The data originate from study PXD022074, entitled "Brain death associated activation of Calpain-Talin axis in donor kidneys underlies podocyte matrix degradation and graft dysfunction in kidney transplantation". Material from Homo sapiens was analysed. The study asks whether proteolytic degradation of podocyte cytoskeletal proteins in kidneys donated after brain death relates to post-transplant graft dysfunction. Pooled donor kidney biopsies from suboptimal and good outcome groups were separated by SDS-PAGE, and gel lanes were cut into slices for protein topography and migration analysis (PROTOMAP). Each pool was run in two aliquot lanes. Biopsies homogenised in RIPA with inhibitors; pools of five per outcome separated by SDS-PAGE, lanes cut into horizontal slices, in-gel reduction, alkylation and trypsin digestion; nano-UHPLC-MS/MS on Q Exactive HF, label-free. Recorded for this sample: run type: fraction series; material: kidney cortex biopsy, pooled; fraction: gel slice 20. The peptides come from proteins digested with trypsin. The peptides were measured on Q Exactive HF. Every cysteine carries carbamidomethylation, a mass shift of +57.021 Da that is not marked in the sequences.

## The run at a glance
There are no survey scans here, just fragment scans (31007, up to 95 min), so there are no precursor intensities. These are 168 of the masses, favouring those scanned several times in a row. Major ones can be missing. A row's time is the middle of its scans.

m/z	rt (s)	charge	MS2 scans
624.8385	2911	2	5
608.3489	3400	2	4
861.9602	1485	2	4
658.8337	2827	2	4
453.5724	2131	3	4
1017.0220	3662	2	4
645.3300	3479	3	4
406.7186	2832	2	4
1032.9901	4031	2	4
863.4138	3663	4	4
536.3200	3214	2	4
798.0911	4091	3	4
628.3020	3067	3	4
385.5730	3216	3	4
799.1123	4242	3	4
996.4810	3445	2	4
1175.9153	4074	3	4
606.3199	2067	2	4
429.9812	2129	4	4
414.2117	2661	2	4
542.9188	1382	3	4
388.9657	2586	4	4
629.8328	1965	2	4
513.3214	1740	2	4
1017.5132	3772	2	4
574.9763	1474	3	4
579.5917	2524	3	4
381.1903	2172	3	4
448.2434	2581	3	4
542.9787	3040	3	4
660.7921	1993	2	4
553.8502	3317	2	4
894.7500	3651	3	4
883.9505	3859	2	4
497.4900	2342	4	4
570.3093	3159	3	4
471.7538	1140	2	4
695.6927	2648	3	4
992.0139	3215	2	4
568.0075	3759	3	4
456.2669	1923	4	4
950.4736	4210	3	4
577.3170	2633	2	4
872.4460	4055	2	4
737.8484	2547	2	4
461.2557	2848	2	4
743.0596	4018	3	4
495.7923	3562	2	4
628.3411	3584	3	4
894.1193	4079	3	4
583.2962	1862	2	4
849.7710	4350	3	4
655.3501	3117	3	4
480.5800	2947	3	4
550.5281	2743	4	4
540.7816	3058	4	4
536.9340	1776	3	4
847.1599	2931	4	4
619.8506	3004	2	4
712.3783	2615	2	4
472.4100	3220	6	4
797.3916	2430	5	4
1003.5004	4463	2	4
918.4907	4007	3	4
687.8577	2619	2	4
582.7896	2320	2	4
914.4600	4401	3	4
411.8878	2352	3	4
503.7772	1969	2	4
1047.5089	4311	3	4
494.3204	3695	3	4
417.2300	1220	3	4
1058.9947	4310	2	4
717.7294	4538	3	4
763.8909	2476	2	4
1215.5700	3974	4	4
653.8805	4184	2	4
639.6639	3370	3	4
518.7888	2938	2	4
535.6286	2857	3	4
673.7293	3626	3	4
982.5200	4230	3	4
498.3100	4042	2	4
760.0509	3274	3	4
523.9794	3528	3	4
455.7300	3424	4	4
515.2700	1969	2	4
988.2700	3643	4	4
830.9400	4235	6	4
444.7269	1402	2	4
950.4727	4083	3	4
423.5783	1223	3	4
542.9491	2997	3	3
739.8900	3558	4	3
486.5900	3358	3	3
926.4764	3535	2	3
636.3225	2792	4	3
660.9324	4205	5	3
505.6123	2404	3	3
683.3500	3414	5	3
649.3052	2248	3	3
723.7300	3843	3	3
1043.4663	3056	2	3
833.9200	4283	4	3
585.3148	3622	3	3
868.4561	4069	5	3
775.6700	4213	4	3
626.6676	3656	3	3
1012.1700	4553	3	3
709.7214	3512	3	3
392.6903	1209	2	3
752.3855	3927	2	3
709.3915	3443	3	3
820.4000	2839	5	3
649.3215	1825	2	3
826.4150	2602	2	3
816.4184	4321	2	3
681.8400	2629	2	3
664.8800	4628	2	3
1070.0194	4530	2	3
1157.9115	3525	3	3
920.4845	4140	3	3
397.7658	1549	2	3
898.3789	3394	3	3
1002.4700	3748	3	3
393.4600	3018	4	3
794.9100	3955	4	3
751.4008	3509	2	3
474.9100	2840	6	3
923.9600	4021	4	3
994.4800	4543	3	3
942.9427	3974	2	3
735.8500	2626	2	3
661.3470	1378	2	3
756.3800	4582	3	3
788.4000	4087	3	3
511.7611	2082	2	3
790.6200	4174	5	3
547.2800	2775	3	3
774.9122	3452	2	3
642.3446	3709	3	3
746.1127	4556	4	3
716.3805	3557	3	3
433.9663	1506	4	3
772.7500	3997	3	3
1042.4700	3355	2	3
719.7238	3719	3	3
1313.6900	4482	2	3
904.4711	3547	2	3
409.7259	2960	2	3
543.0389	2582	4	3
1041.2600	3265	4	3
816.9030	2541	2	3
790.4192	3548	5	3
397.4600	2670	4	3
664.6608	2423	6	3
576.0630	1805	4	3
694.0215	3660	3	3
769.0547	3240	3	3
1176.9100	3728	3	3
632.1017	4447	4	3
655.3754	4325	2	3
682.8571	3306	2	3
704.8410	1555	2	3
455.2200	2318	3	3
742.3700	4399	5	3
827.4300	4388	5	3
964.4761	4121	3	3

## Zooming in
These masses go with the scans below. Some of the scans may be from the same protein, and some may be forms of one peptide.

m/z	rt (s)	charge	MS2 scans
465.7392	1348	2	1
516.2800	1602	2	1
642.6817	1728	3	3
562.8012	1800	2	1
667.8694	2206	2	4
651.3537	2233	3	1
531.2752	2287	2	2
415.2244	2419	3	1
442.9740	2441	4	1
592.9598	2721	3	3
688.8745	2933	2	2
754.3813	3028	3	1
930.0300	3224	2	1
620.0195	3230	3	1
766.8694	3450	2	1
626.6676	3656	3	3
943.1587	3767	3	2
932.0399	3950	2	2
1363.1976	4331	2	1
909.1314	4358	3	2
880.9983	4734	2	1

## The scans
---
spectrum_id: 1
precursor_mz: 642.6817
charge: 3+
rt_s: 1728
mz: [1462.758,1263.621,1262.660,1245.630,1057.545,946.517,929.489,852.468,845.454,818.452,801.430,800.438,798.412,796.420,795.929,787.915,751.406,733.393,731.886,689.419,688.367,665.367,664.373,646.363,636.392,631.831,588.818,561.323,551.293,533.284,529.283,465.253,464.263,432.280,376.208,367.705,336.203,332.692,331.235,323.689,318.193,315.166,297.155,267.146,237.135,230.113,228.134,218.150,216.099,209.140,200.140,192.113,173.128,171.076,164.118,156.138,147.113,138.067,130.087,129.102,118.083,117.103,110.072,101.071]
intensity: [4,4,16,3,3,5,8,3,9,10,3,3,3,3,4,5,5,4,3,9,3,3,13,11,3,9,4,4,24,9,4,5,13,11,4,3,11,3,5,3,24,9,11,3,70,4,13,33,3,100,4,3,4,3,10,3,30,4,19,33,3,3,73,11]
Sequences that fit:
1. HVVQSISTQQEKETIAK | 99%
Protein: ATP synthase peripheral stalk subunit b, mitochondrial (ATP5PB, P24539)
Fragment matches:
- a2, 209.140
- Imm-H, 110.072
- b2, 237.135
- y2, 218.150
- y1-H2O, 129.102
- y1, 147.113
- b3-H2O, 318.193
- b5, 551.293
- y1-NH3, 130.087
- y11, 1262.660
- b6, 664.373
- b4, 464.263
- int(VQ), 228.134
- b6-H2O, 646.363
- b3, 336.203
- Imm-Q, 101.071
- y4, 432.280
- int(VQS-H2O), 297.155
- y7, 818.452
- y11^2, 631.831
- y6, 689.419
- y15^2, 845.454
- int(VQS), 315.166
- b5-H2O, 533.284
- y8-NH3, 929.489
- y8, 946.517
- y3, 331.235
- y8-NH3^2, 465.253
- b7, 751.406
- y13, 1462.758
- y14^2, 795.929
- int(TQ), 230.113
- y2-H2O, 200.140
- y5, 561.323
- b7-H2O, 733.393
- b7^2, 376.208
- y9-NH3^2, 529.283
- b8, 852.468
- y12^2, 688.367
- b14^2, 798.412
- b6-H2O^2, 323.689
- y13^2, 731.886
- y7-NH3, 801.430
- y11-NH3, 1245.630
- b6^2, 332.692
- b5-H2O^2, 267.146
- y7-H2O, 800.438
- y9-NH3, 1057.545
- int(QS), 216.099

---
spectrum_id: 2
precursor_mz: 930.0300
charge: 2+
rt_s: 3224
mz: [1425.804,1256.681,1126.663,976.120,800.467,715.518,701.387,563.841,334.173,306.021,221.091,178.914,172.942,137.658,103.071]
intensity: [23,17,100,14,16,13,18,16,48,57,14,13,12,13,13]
Sequences that fit:
1. YGLVGLEPTKVALNVER with an M+1 precursor | 90%
Protein: SPRY domain-containing protein 4 (SPRYD4, Q8WW59)
Fragment matches:
- y10, 1126.663
- b3, 334.173
- y13, 1425.804
- y6, 701.387
- y7, 800.467
- y10^2, 563.841
- b2, 221.091

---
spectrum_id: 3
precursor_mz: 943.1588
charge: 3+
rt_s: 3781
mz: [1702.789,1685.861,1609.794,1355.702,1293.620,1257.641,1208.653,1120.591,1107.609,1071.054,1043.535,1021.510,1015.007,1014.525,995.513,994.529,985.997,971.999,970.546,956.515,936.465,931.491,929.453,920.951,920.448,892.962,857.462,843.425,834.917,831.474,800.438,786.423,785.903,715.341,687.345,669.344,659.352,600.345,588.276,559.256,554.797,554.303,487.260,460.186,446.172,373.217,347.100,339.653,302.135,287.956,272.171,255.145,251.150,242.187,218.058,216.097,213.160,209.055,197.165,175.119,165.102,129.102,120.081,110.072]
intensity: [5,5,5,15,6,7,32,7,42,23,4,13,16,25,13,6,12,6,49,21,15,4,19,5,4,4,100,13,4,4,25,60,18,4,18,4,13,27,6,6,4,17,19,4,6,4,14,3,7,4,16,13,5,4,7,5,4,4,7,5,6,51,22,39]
Sequences that fit:
1. KLGCEVLGVSVDSQFTHLAWINTPR | 99%
Protein: Peroxiredoxin-2 (PRDX2, P32119)
Fragment matches:
- b8, 857.462
- y6, 786.423
- y8, 970.546
- y9, 1107.609
- Imm-H, 110.072
- y10, 1208.653
- y5, 600.345
- b7, 800.438
- y18^2, 1014.525
- y19^2, 1071.054
- Imm-F, 120.081
- b9, 956.515
- y4, 487.260
- b17^2, 929.453
- b6, 687.345
- y13^2, 785.903
- y9^2, 554.303
- y2, 272.171
- y11, 1355.702
- y16^2, 936.465
- int(GCE), 347.100
- b19^2, 1021.510
- a6, 659.352
- y14^2, 843.425
- y2-NH3, 255.145
- b18^2, 985.997
- int(GC), 218.058
- y20^2, 1120.591
- b12, 1257.641
- int(SVD), 302.135
- y23^2, 1293.620
- int(GCEV), 446.172
- b5, 588.276
- b17-NH3^2, 920.951
- y1, 175.119
- int(HL), 251.150
- int(SQ), 216.097
- y14, 1685.861
- y3, 373.217
- y15^2, 892.962
- y14-NH3^2, 834.917
- b17-H2O^2, 920.448
- b10, 1043.535
- int(LGCE), 460.186
- b6-H2O, 669.344
- int(VL), 213.160
- b2, 242.187

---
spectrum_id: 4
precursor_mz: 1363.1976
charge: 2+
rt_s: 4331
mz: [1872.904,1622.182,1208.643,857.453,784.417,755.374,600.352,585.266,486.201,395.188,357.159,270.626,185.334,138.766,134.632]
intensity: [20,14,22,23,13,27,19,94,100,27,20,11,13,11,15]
Sequences that fit:
1. (+26)-LGCEVLGVSVDSQFTHLAWINTPR | 40%
Protein: Peroxiredoxin-2 (PRDX2, P32119), if the peptide is right
Fragment matches:
- b4, 486.201
- b5, 585.266
- b7, 755.374
- y7, 857.453
- y10, 1208.643
- b3, 357.159
- y5, 600.352

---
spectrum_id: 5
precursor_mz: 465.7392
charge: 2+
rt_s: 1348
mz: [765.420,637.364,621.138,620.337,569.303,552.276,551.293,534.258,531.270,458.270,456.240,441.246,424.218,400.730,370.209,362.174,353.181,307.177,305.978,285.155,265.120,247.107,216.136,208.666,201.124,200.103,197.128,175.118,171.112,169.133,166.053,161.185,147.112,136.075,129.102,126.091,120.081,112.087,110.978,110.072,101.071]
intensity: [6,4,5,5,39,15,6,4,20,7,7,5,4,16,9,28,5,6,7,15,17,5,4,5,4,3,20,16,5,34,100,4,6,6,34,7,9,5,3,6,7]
Sequences that fit:
1. (ac)-KAQAQPVM(ox) | 85%
Protein: ATP synthase peripheral stalk subunit b, mitochondrial (ATP5PB, P24539)
Fragment matches:
- y1, 166.053
- b5, 569.303
- int(PV-CO), 169.133
- y3, 362.174
- int(PV), 197.128
- y2, 265.120
- b5-NH3, 552.276
- b5^2, 285.155
- b3, 370.209
- Imm-Q, 101.071
- b5-H2O, 551.293
- b7, 765.420
- b4, 441.246
- b1, 171.112
- b3-NH3, 353.181
- b4-NH3, 424.218
- y2-CH4SO, 201.124
- int(AQ), 200.103

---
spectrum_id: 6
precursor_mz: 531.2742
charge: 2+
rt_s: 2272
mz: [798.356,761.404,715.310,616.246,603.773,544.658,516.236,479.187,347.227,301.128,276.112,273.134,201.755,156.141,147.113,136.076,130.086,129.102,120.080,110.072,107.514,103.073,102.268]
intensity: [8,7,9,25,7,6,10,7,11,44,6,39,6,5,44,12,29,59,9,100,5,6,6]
Sequences that fit:
1. HYWEVTVK | 98%
Protein: SPRY domain-containing protein 4 (SPRYD4, Q8WW59)
Fragment matches:
- Imm-H, 110.072
- y1-H2O, 129.102
- b2, 301.128
- y1, 147.113
- a2, 273.134
- y1-NH3, 130.086
- b4, 616.246
- Imm-Y, 136.076
- y3, 347.227
- b5, 715.310
- b6-H2O, 798.356
- y6, 761.404
- int(YWE), 479.187

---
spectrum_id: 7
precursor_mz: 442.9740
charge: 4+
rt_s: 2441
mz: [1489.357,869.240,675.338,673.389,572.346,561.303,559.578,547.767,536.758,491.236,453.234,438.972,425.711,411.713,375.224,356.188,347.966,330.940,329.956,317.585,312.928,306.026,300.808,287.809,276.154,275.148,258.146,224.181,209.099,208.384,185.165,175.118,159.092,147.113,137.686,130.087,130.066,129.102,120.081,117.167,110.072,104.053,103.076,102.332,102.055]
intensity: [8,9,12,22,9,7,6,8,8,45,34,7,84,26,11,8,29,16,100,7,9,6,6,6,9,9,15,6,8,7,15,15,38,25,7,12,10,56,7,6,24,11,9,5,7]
Sequences that fit:
1. (ac)-RKEQEHMINWVEK | 50%
Protein: ATP synthase peripheral stalk subunit b, mitochondrial (ATP5PB, P24539), if the peptide is right
Fragment matches:
- b6^2, 425.711
- y1-H2O, 129.102
- b7^2, 491.236
- Imm-W, 159.092
- y1, 147.113
- Imm-H, 110.072
- y2-H2O, 258.146
- y5, 675.338
- y1-NH3, 130.087
- y3, 375.224
- Imm-M, 104.053
- y2-NH3^2, 130.066
- y2, 276.154
- b8^2, 547.767
- y4, 561.303
- Imm-E, 102.055

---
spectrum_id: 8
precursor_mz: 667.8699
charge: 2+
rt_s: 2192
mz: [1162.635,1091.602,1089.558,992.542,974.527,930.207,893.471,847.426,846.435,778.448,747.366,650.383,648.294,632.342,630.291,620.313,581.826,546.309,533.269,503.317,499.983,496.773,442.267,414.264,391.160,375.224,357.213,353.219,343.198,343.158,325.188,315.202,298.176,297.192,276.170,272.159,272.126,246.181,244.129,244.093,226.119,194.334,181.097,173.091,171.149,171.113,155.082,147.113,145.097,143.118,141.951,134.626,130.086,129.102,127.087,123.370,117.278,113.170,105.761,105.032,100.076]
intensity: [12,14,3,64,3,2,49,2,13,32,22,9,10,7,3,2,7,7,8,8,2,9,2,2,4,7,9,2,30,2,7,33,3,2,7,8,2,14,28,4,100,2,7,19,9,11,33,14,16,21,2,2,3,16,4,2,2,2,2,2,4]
Sequences that fit:
1. ATAVVDGAFKEVK | 99%
Protein: Peroxiredoxin-2 (PRDX2, P32119)
Fragment matches:
- b3-H2O, 226.119
- y9, 992.542
- y8, 893.471
- a4, 315.202
- b2-H2O, 155.082
- y7, 778.448
- b4, 343.198
- b3, 244.129
- int(AV-CO), 143.118
- b2, 173.091
- a2, 145.097
- y1-H2O, 129.102
- y10, 1091.602
- y1, 147.113
- y2, 246.181
- y11, 1162.635
- int(AV), 171.113
- y3-H2O, 357.213
- y5, 650.383
- y9^2, 496.773
- int(TAV), 272.159
- y4, 503.317
- y11^2, 581.826
- y12^2, 632.342
- int(FK), 276.170
- y3, 375.224
- b4-H2O, 325.188
- y10^2, 546.309
- int(DGAF), 391.160
- int(DGA), 244.093
- y1-NH3, 130.086
- y9-H2O, 974.527
- b11, 1089.558
- int(VDGA), 343.158
- int(VDG), 272.126
- b5, 442.267

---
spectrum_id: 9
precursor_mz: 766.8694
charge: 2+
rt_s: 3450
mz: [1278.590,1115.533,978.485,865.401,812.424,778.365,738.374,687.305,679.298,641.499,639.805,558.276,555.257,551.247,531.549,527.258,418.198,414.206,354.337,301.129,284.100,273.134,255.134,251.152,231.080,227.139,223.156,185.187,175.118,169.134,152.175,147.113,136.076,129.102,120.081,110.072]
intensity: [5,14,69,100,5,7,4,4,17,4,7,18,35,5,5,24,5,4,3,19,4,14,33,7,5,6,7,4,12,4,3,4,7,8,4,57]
Sequences that fit:
1. (+26)-LDYHISVQNMMR | 90%
Protein: ATP synthase peripheral stalk subunit b, mitochondrial (ATP5PB, P24539)
Fragment matches:
- y7, 865.401
- y8, 978.485
- Imm-H, 110.072
- b4, 555.257
- b2, 255.134
- a4, 527.258
- int(YH), 301.129
- y9^2, 558.276
- y5, 679.298
- int(YH-CO), 273.134
- y9, 1115.533
- y1, 175.118
- y6, 778.365
- y10^2, 639.805
- Imm-Y, 136.076
- int(HI), 251.152
- int(HI-CO), 223.156
- a2, 227.139
- y10, 1278.590
- b3, 418.198
- y4, 551.247

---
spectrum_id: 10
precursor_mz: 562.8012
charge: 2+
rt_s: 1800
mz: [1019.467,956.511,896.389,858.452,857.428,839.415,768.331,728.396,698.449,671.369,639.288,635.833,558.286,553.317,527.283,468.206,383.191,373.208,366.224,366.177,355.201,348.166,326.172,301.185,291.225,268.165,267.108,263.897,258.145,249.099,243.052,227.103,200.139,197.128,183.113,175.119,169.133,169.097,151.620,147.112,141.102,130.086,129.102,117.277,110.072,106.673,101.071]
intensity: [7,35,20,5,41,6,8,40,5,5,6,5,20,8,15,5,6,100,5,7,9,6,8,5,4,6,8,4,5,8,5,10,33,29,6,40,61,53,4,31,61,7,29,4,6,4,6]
Sequences that fit:
1. APVEGIGQPEK | 99%
Protein: SPRY domain-containing protein 4 (SPRYD4, Q8WW59)
Fragment matches:
- y3, 373.208
- a2, 141.102
- int(PV-CO), 169.133
- b2, 169.097
- y8, 857.428
- y7, 728.396
- y9, 956.511
- y1, 147.112
- y1-H2O, 129.102
- int(PV), 197.128
- y5, 558.286
- y10^2, 527.283
- int(PE), 227.103
- y3-H2O, 355.201
- int(PVE), 326.172
- y1-NH3, 130.086
- y8-H2O, 839.415
- b3, 268.165
- Imm-Q, 101.071
- int(PVEG), 383.191
- y6, 671.369
- y2-H2O, 258.145

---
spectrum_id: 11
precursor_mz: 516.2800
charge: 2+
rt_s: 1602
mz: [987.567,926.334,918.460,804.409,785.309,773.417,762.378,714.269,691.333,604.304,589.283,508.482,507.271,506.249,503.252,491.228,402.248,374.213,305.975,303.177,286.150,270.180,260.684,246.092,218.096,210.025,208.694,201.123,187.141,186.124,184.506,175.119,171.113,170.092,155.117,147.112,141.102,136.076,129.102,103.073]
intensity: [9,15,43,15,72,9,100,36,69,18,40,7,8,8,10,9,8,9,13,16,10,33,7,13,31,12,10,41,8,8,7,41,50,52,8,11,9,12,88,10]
Sequences that fit:
1. LGVASTEAQR | 99%
Protein: SPRY domain-containing protein 4 (SPRYD4, Q8WW59)
Fragment matches:
- y7, 762.378
- y6, 691.333
- b2, 171.113
- y9, 918.460
- y1, 175.119
- b3, 270.180
- y5, 604.304
- y2, 303.177
- y4, 503.252
- y2-NH3, 286.150
- y3, 374.213
- precursor-H2O^2, 507.271

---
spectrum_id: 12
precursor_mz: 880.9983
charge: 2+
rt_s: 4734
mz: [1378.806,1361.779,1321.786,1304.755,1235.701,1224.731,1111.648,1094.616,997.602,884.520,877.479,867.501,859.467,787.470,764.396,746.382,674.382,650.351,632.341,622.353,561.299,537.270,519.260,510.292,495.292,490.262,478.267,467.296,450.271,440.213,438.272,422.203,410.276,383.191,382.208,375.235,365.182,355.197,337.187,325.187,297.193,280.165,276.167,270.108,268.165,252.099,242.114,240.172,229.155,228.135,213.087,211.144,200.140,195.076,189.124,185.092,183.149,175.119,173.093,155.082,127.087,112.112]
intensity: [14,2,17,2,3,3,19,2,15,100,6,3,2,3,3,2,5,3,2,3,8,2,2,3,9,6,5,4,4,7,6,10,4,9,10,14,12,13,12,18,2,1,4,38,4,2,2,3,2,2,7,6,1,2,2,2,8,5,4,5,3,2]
Sequences that fit:
1. (+26)-EGGLGPLNIPLLADVTR | 80%
Protein: Peroxiredoxin-2 (PRDX2, P32119), if the peptide is right
Fragment matches:
- y8, 884.520
- b3, 270.108
- y10, 1111.648
- int(PLN), 325.187
- y12, 1321.786
- y9, 997.602
- y13, 1378.806
- y3, 375.235
- a4, 355.197
- b4-H2O, 365.182
- int(GPLN), 382.208
- b5-H2O, 422.203
- b4, 383.191
- y5, 561.299
- int(PL-CO), 183.149
- b5, 440.213
- b2, 213.087
- y4, 490.262
- int(PL), 211.144
- b9, 877.479
- int(PLNI), 438.272
- int(GP), 155.082
- y1, 175.119
- y6, 674.382
- int(LGP), 268.165
- y2, 276.167
- int(GP-CO), 127.087
- a7, 622.353
- b7, 650.351
- y8-NH3, 867.501
- y7, 787.470
- y11, 1224.731
- int(PLLAD), 510.292
- b8, 764.396
- a3, 242.114
- y13-NH3, 1361.779
- a2, 185.092
- b9-H2O, 859.467
- b6-H2O, 519.260
- y10-NH3, 1094.616
- b7-H2O, 632.341
- b3-H2O, 252.099
- b6, 537.270
- b8-H2O, 746.382
- y12-NH3, 1304.755
- b2-H2O, 195.076
- int(LN), 228.135
- int(LN-CO), 200.140

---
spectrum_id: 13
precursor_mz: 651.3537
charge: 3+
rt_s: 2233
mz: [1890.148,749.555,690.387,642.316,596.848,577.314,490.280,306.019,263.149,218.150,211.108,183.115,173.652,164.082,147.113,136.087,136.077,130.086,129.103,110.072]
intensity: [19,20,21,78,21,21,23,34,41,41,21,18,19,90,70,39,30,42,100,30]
Sequences that fit:
1. (+26)-HVVQSISTQQEKETIAK | 40%
Protein: ATP synthase peripheral stalk subunit b, mitochondrial (ATP5PB, P24539), if the peptide is right
Fragment matches:
- y1-H2O, 129.103
- b1, 164.082
- y1, 147.113
- y1-NH3, 130.086
- y2, 218.150
- b2, 263.149
- a1, 136.087
- Imm-H, 110.072
- b4, 490.280
- b6, 690.387
- b5, 577.314

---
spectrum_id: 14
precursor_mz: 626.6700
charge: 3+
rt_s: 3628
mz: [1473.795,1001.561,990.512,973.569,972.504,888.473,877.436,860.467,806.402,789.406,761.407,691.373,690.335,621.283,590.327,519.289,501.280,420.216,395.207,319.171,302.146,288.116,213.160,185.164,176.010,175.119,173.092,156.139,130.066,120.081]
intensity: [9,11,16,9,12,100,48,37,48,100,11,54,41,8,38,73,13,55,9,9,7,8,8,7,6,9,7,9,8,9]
Sequences that fit:
1. FREWAVVLADTAVTSGR | 99%
Protein: SPRY domain-containing protein 4 (SPRYD4, Q8WW59)
Fragment matches:
- b7, 888.473
- b6, 789.406
- y5, 519.289
- y4, 420.216
- y7, 691.373
- y9, 877.436
- y8, 806.402
- b5, 690.335
- y6, 590.327
- y10, 990.512
- b8^2, 501.280
- y10-H2O, 972.504
- b8, 1001.561
- a6, 761.407
- y1, 175.119
- b6^2, 395.207
- Imm-F, 120.081
- y3, 319.171
- int(VL), 213.160
- int(TA), 173.092
- int(VL-CO), 185.164
- y3-NH3, 302.146

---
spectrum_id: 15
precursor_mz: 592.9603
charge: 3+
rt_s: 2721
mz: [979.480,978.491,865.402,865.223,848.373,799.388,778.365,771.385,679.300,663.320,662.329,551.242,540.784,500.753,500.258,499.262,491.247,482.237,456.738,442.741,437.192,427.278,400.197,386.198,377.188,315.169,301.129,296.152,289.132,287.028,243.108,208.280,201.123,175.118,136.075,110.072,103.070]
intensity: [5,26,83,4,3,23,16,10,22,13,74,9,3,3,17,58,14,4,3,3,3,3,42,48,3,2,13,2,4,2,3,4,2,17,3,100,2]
Against scan 9, this peptide measures about 244.13 Da heavier. Recurring here: scan 9's y1, y4, y5, y6, y7 and y8. Shifted by that mass: that scan's b2 to 499.262 (b4 here), b3 to 662.329 (b5 here), b4 to 799.388 (b6 here).
Sequences that fit:
1. NRLDYHISVQNMMR | 99%
Protein: ATP synthase peripheral stalk subunit b, mitochondrial (ATP5PB, P24539)
Fragment matches:
- Imm-H, 110.072
- y7, 865.402
- b5, 662.329
- b4, 499.262
- b6^2, 400.197
- y8, 978.491
- b6, 799.388
- y5, 679.300
- b8^2, 500.258
- y1, 175.118
- y6, 778.365
- b8-H2O^2, 491.247
- int(YH), 301.129
- a6, 771.385
- y4, 551.242
- y2-NH3, 289.132
- b4-NH3, 482.237
- int(QN), 243.108
- Imm-Y, 136.075
- y7-NH3, 848.373
- y3, 437.192
- b7^2, 456.738
- b9-H2O^2, 540.784
- int(IS), 201.123
- int(SVQ), 315.169

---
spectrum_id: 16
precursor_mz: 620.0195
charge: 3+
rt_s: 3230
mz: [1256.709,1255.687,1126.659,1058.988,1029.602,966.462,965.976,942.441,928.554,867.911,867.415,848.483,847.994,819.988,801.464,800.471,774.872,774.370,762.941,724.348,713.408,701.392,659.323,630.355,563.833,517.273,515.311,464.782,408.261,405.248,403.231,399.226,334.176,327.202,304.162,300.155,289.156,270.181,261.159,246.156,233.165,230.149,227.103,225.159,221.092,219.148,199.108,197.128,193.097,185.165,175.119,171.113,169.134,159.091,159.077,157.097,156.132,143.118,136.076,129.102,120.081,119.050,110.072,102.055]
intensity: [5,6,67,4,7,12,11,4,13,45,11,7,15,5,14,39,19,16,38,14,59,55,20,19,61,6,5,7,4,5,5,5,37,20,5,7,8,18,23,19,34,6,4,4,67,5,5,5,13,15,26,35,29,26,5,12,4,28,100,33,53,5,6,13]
Sequences that fit:
1. YGLVGLEPTKVALNVER | 99%
Protein: SPRY domain-containing protein 4 (SPRYD4, Q8WW59)
Fragment matches:
- Imm-Y, 136.076
- b2, 221.092
- y10, 1126.659
- y10^2, 563.833
- y13^2, 713.408
- y6, 701.392
- y7, 800.471
- y14^2, 762.941
- b3, 334.176
- int(GL), 171.113
- int(VG-CO), 129.102
- int(GL-CO), 143.118
- y1, 175.119
- int(PTK), 327.202
- y5, 630.355
- int(GLV), 270.181
- y16^2, 847.994
- Imm-E, 102.055
- a2, 193.097
- y8, 928.554
- int(VG), 157.097
- y8^2, 464.782
- y9, 1029.602
- int(GLE), 300.155
- int(TK), 230.149
- y4, 517.273
- int(PT), 199.108
- int(VGLE), 399.226
- y9^2, 515.311
- y2, 304.162
- y3, 403.231
- int(EP), 227.103

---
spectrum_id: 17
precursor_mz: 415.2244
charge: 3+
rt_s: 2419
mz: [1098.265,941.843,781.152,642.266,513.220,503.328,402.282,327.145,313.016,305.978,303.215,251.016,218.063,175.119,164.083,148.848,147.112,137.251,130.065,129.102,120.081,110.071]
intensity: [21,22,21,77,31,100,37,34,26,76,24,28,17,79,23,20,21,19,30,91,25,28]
Sequences that fit:
1. (+26)-HYWEVTVKR | 90%
Protein: SPRY domain-containing protein 4 (SPRYD4, Q8WW59)
Fragment matches:
- y4, 503.328
- y1, 175.119
- b4, 642.266
- y3, 402.282
- b2, 327.145
- b3, 513.220
- Imm-H, 110.071
- y2, 303.215
- b1, 164.083

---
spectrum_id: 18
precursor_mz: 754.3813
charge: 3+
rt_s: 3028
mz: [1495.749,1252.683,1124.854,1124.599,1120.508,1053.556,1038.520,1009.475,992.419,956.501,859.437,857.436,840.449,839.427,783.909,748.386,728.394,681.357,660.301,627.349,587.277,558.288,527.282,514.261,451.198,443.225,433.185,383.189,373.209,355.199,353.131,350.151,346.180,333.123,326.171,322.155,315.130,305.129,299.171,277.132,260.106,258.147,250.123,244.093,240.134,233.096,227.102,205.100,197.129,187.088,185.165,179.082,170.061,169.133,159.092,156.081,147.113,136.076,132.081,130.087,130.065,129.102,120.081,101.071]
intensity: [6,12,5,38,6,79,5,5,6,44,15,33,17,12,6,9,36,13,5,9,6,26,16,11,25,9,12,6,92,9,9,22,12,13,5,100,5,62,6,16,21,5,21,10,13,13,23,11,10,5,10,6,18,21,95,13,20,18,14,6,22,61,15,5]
Compared with scan 10, this peptide measures about 1136.53 Da heavier. Shared peaks include that scan's y1, y3, y5, y7, y8, y9 and y10^2.
Sequences that fit:
1. WYTMLANEKAPVEGIGQPEK | 99%
Protein: SPRY domain-containing protein 4 (SPRYD4, Q8WW59)
Fragment matches:
- a2, 322.155
- Imm-W, 159.092
- y3, 373.209
- y10, 1053.556
- y1-H2O, 129.102
- y9, 956.501
- y11, 1124.599
- y7, 728.394
- y8, 857.436
- y5, 558.288
- b3, 451.198
- int(PE), 227.102
- b2, 350.151
- int(PV-CO), 169.133
- y1, 147.113
- Imm-Y, 136.076
- y16^2, 840.449
- y10^2, 527.282
- int(TM), 233.096
- y12, 1252.683
- b3-H2O, 433.185
- y8-H2O, 839.427
- int(TML), 346.180
- int(TM-CO), 205.100
- int(PV), 197.129
- int(NE), 244.093
- y3-H2O, 355.199
- y14^2, 748.386
- int(ANEK), 443.225
- y15^2, 783.909
- y1-NH3, 130.087
- b8-NH3, 992.419
- b9-NH3, 1120.508
- int(LAN), 299.171
- int(ANE), 315.130
- y2-H2O, 258.147
- Imm-Q, 101.071
- int(PVE), 326.171

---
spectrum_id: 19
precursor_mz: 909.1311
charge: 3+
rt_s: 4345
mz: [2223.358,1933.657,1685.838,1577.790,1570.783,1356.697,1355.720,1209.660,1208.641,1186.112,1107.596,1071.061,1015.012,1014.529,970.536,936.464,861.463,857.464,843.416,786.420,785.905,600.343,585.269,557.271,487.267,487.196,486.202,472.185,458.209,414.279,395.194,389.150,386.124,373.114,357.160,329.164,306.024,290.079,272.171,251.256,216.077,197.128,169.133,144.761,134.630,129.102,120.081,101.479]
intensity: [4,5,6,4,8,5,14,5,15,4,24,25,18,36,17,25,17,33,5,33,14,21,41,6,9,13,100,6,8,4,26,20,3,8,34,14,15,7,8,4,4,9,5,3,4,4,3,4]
Against scan 3, this peptide measures about 102.08 Da lighter. The peaks in common include scan 3's y10, y11, y13^2, y14, y14^2, y16^2, y18^2 and y19^2. Moved by the same mass: scan 3's b5 to 486.202 (b4 here), b6 to 585.269 (b5 here).
Sequences that fit:
1. (+26)-LGCEVLGVSVDSQFTHLAWINTPR | 90%
Protein: Peroxiredoxin-2 (PRDX2, P32119)
Fragment matches:
- b4, 486.202
- b5, 585.269
- y18^2, 1014.529
- b3, 357.160
- y7, 857.464
- y6, 786.420
- y19^2, 1071.061
- y16^2, 936.464
- y9, 1107.596
- y5, 600.343
- int(CEV), 389.150
- y8, 970.536
- y10, 1208.641
- a3, 329.164
- y11, 1355.720
- y13^2, 785.905
- b2, 197.128
- y4, 487.267
- y13, 1570.783
- a4, 458.209
- y2, 272.171
- int(CE), 290.079
- y14, 1685.838
- a5, 557.271
- y14^2, 843.416
- a2, 169.133
- Imm-F, 120.081

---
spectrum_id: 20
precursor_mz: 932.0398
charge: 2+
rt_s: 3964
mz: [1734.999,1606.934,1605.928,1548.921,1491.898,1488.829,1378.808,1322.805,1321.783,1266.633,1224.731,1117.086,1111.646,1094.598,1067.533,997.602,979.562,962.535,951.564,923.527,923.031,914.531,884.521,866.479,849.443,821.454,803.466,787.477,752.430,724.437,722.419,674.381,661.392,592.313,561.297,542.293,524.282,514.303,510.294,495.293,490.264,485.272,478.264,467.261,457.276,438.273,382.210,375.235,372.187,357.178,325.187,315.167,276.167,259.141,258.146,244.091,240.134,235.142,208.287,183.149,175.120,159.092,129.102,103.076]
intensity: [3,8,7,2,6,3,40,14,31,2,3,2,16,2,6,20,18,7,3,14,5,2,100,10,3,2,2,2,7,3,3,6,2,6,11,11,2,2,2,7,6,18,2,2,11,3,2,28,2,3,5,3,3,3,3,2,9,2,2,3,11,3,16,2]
Sequences that fit:
1. KEGGLGPLNIPLLADVTR | 99%
Protein: Peroxiredoxin-2 (PRDX2, P32119)
Fragment matches:
- y8, 884.521
- y13, 1378.808
- y12, 1321.783
- y3, 375.235
- y9, 997.602
- b5, 485.272
- b10, 979.562
- y10, 1111.646
- precursor-NH3^2, 923.527
- b6, 542.293
- a5, 457.276
- y1, 175.120
- y5, 561.297
- b9, 866.479
- b2-H2O, 240.134
- y16 M+1, 1606.934
- b8, 752.430
- b10-NH3, 962.535
- y16, 1605.928
- y4, 490.264
- y6, 674.381
- y14, 1491.898
- int(PLN), 325.187
- precursor-H2O^2, 923.031
- a10, 951.564
- b15, 1488.829
- y11, 1224.731
- b2, 258.146
- y2, 276.167
- a8, 724.437
- b3, 315.167
- int(EGGL), 357.178
- int(PLNI), 438.273
- b9-NH3, 849.443
- y2-NH3, 259.141
- y17, 1734.999
- b5-H2O, 467.261
- y15, 1548.921
- b6-H2O, 524.282
- y7, 787.477
- int(GPLN), 382.210
- int(EGG), 244.091
- b4, 372.187
- y12^2, 661.392
- y16^2, 803.466
- int(PLLAD), 510.294

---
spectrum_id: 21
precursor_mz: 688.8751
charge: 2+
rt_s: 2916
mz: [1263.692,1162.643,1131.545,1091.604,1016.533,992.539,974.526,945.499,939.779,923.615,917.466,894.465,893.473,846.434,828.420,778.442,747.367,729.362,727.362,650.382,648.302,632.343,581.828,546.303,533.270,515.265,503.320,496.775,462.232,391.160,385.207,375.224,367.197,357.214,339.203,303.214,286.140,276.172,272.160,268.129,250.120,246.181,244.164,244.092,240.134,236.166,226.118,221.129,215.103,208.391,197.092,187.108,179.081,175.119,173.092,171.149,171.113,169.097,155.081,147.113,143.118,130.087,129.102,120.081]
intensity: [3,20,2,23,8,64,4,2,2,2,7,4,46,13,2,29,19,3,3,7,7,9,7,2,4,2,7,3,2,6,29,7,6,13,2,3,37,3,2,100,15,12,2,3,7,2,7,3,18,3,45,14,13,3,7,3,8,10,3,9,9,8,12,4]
Compared with scan 8, this peptide measures about 42.01 Da heavier. Recurring here: scan 8's y8, y9, y9^2, y10, y10^2, y11, y11^2 and y12^2. Shifted by that mass: that scan's b2 to 215.103, b3 to 286.140, b4 to 385.207.
Sequences that fit:
1. (ac)-ATAVVDGAFKEVK | 85%
Protein: Peroxiredoxin-2 (PRDX2, P32119)
Fragment matches:
- b3-H2O, 268.129
- y9, 992.539
- y8, 893.473
- b2-H2O, 197.092
- b3, 286.140
- y7, 778.442
- b4, 385.207
- y10, 1091.604
- y11, 1162.643
- b2, 215.103
- a2, 187.108
- y3-H2O, 357.214
- y1-H2O, 129.102
- y2, 246.181
- y1, 147.113
- int(AV-CO), 143.118
- y12^2, 632.343
- y1-NH3, 130.087
- int(AV), 171.113
- y3, 375.224
- y4, 503.320
- y5, 650.382
- y11^2, 581.828
- int(TA), 173.092
- int(DGAF), 391.160
- b4-H2O, 367.197
- Imm-F, 120.081
- y9-H2O, 974.526
- int(DGA), 244.092
- int(FK), 276.172
- y9^2, 496.775
- y12, 1263.692
- int(TA-H2O), 155.081
- b8, 727.362
- y10^2, 546.303
- int(TAV), 272.160

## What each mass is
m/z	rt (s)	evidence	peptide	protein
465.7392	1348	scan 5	(ac)-KAQAQPVM(ox)	ATP5PB
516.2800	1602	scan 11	LGVASTEAQR	SPRYD4
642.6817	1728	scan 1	HVVQSISTQQEKETIAK	ATP5PB
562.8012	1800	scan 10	APVEGIGQPEK	SPRYD4
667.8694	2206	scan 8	ATAVVDGAFKEVK	PRDX2
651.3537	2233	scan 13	(+26)-HVVQSISTQQEKETIAK (only a guess)	ATP5PB, if the peptide is right
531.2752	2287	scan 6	HYWEVTVK	SPRYD4
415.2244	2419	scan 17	(+26)-HYWEVTVKR	SPRYD4
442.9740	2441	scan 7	(ac)-RKEQEHMINWVEK (uncertain)	ATP5PB, if the peptide is right
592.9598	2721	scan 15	NRLDYHISVQNMMR	ATP5PB
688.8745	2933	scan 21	(ac)-ATAVVDGAFKEVK	PRDX2
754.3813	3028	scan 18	WYTMLANEKAPVEGIGQPEK	SPRYD4
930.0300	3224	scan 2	YGLVGLEPTKVALNVER with an M+1 precursor	SPRYD4
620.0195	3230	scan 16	YGLVGLEPTKVALNVER	SPRYD4
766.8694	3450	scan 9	(+26)-LDYHISVQNMMR	ATP5PB
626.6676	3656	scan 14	FREWAVVLADTAVTSGR	SPRYD4
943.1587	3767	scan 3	KLGCEVLGVSVDSQFTHLAWINTPR	PRDX2
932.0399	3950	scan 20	KEGGLGPLNIPLLADVTR	PRDX2
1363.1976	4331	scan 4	(+26)-LGCEVLGVSVDSQFTHLAWINTPR (only a guess)	PRDX2, if the peptide is right
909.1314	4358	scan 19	(+26)-LGCEVLGVSVDSQFTHLAWINTPR	PRDX2
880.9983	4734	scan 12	(+26)-EGGLGPLNIPLLADVTR (uncertain)	PRDX2, if the peptide is right

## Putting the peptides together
- Scans 1, 5, 9 and 15: 4 peptides of ATP synthase peripheral stalk subunit b, mitochondrial (ATP5PB, P24539). These scans cover residues 195-208, 222-238 and 249-256 of its 256 residues. Scans 7 and 13 may belong here too.
- Scans 2, 6, 10, 11, 14, 16, 17 and 18: 7 peptides of SPRY domain-containing protein 4 (SPRYD4, Q8WW59). These scans cover residues 19-28, 54-96 and 131-150 of its 207 residues.
- Scans 3, 8, 19, 20 and 21: 4 peptides of Peroxiredoxin-2 (PRDX2, P32119). These scans cover residues 17-29 and 67-109 of its 198 residues. Scans 4 and 12 may belong here too.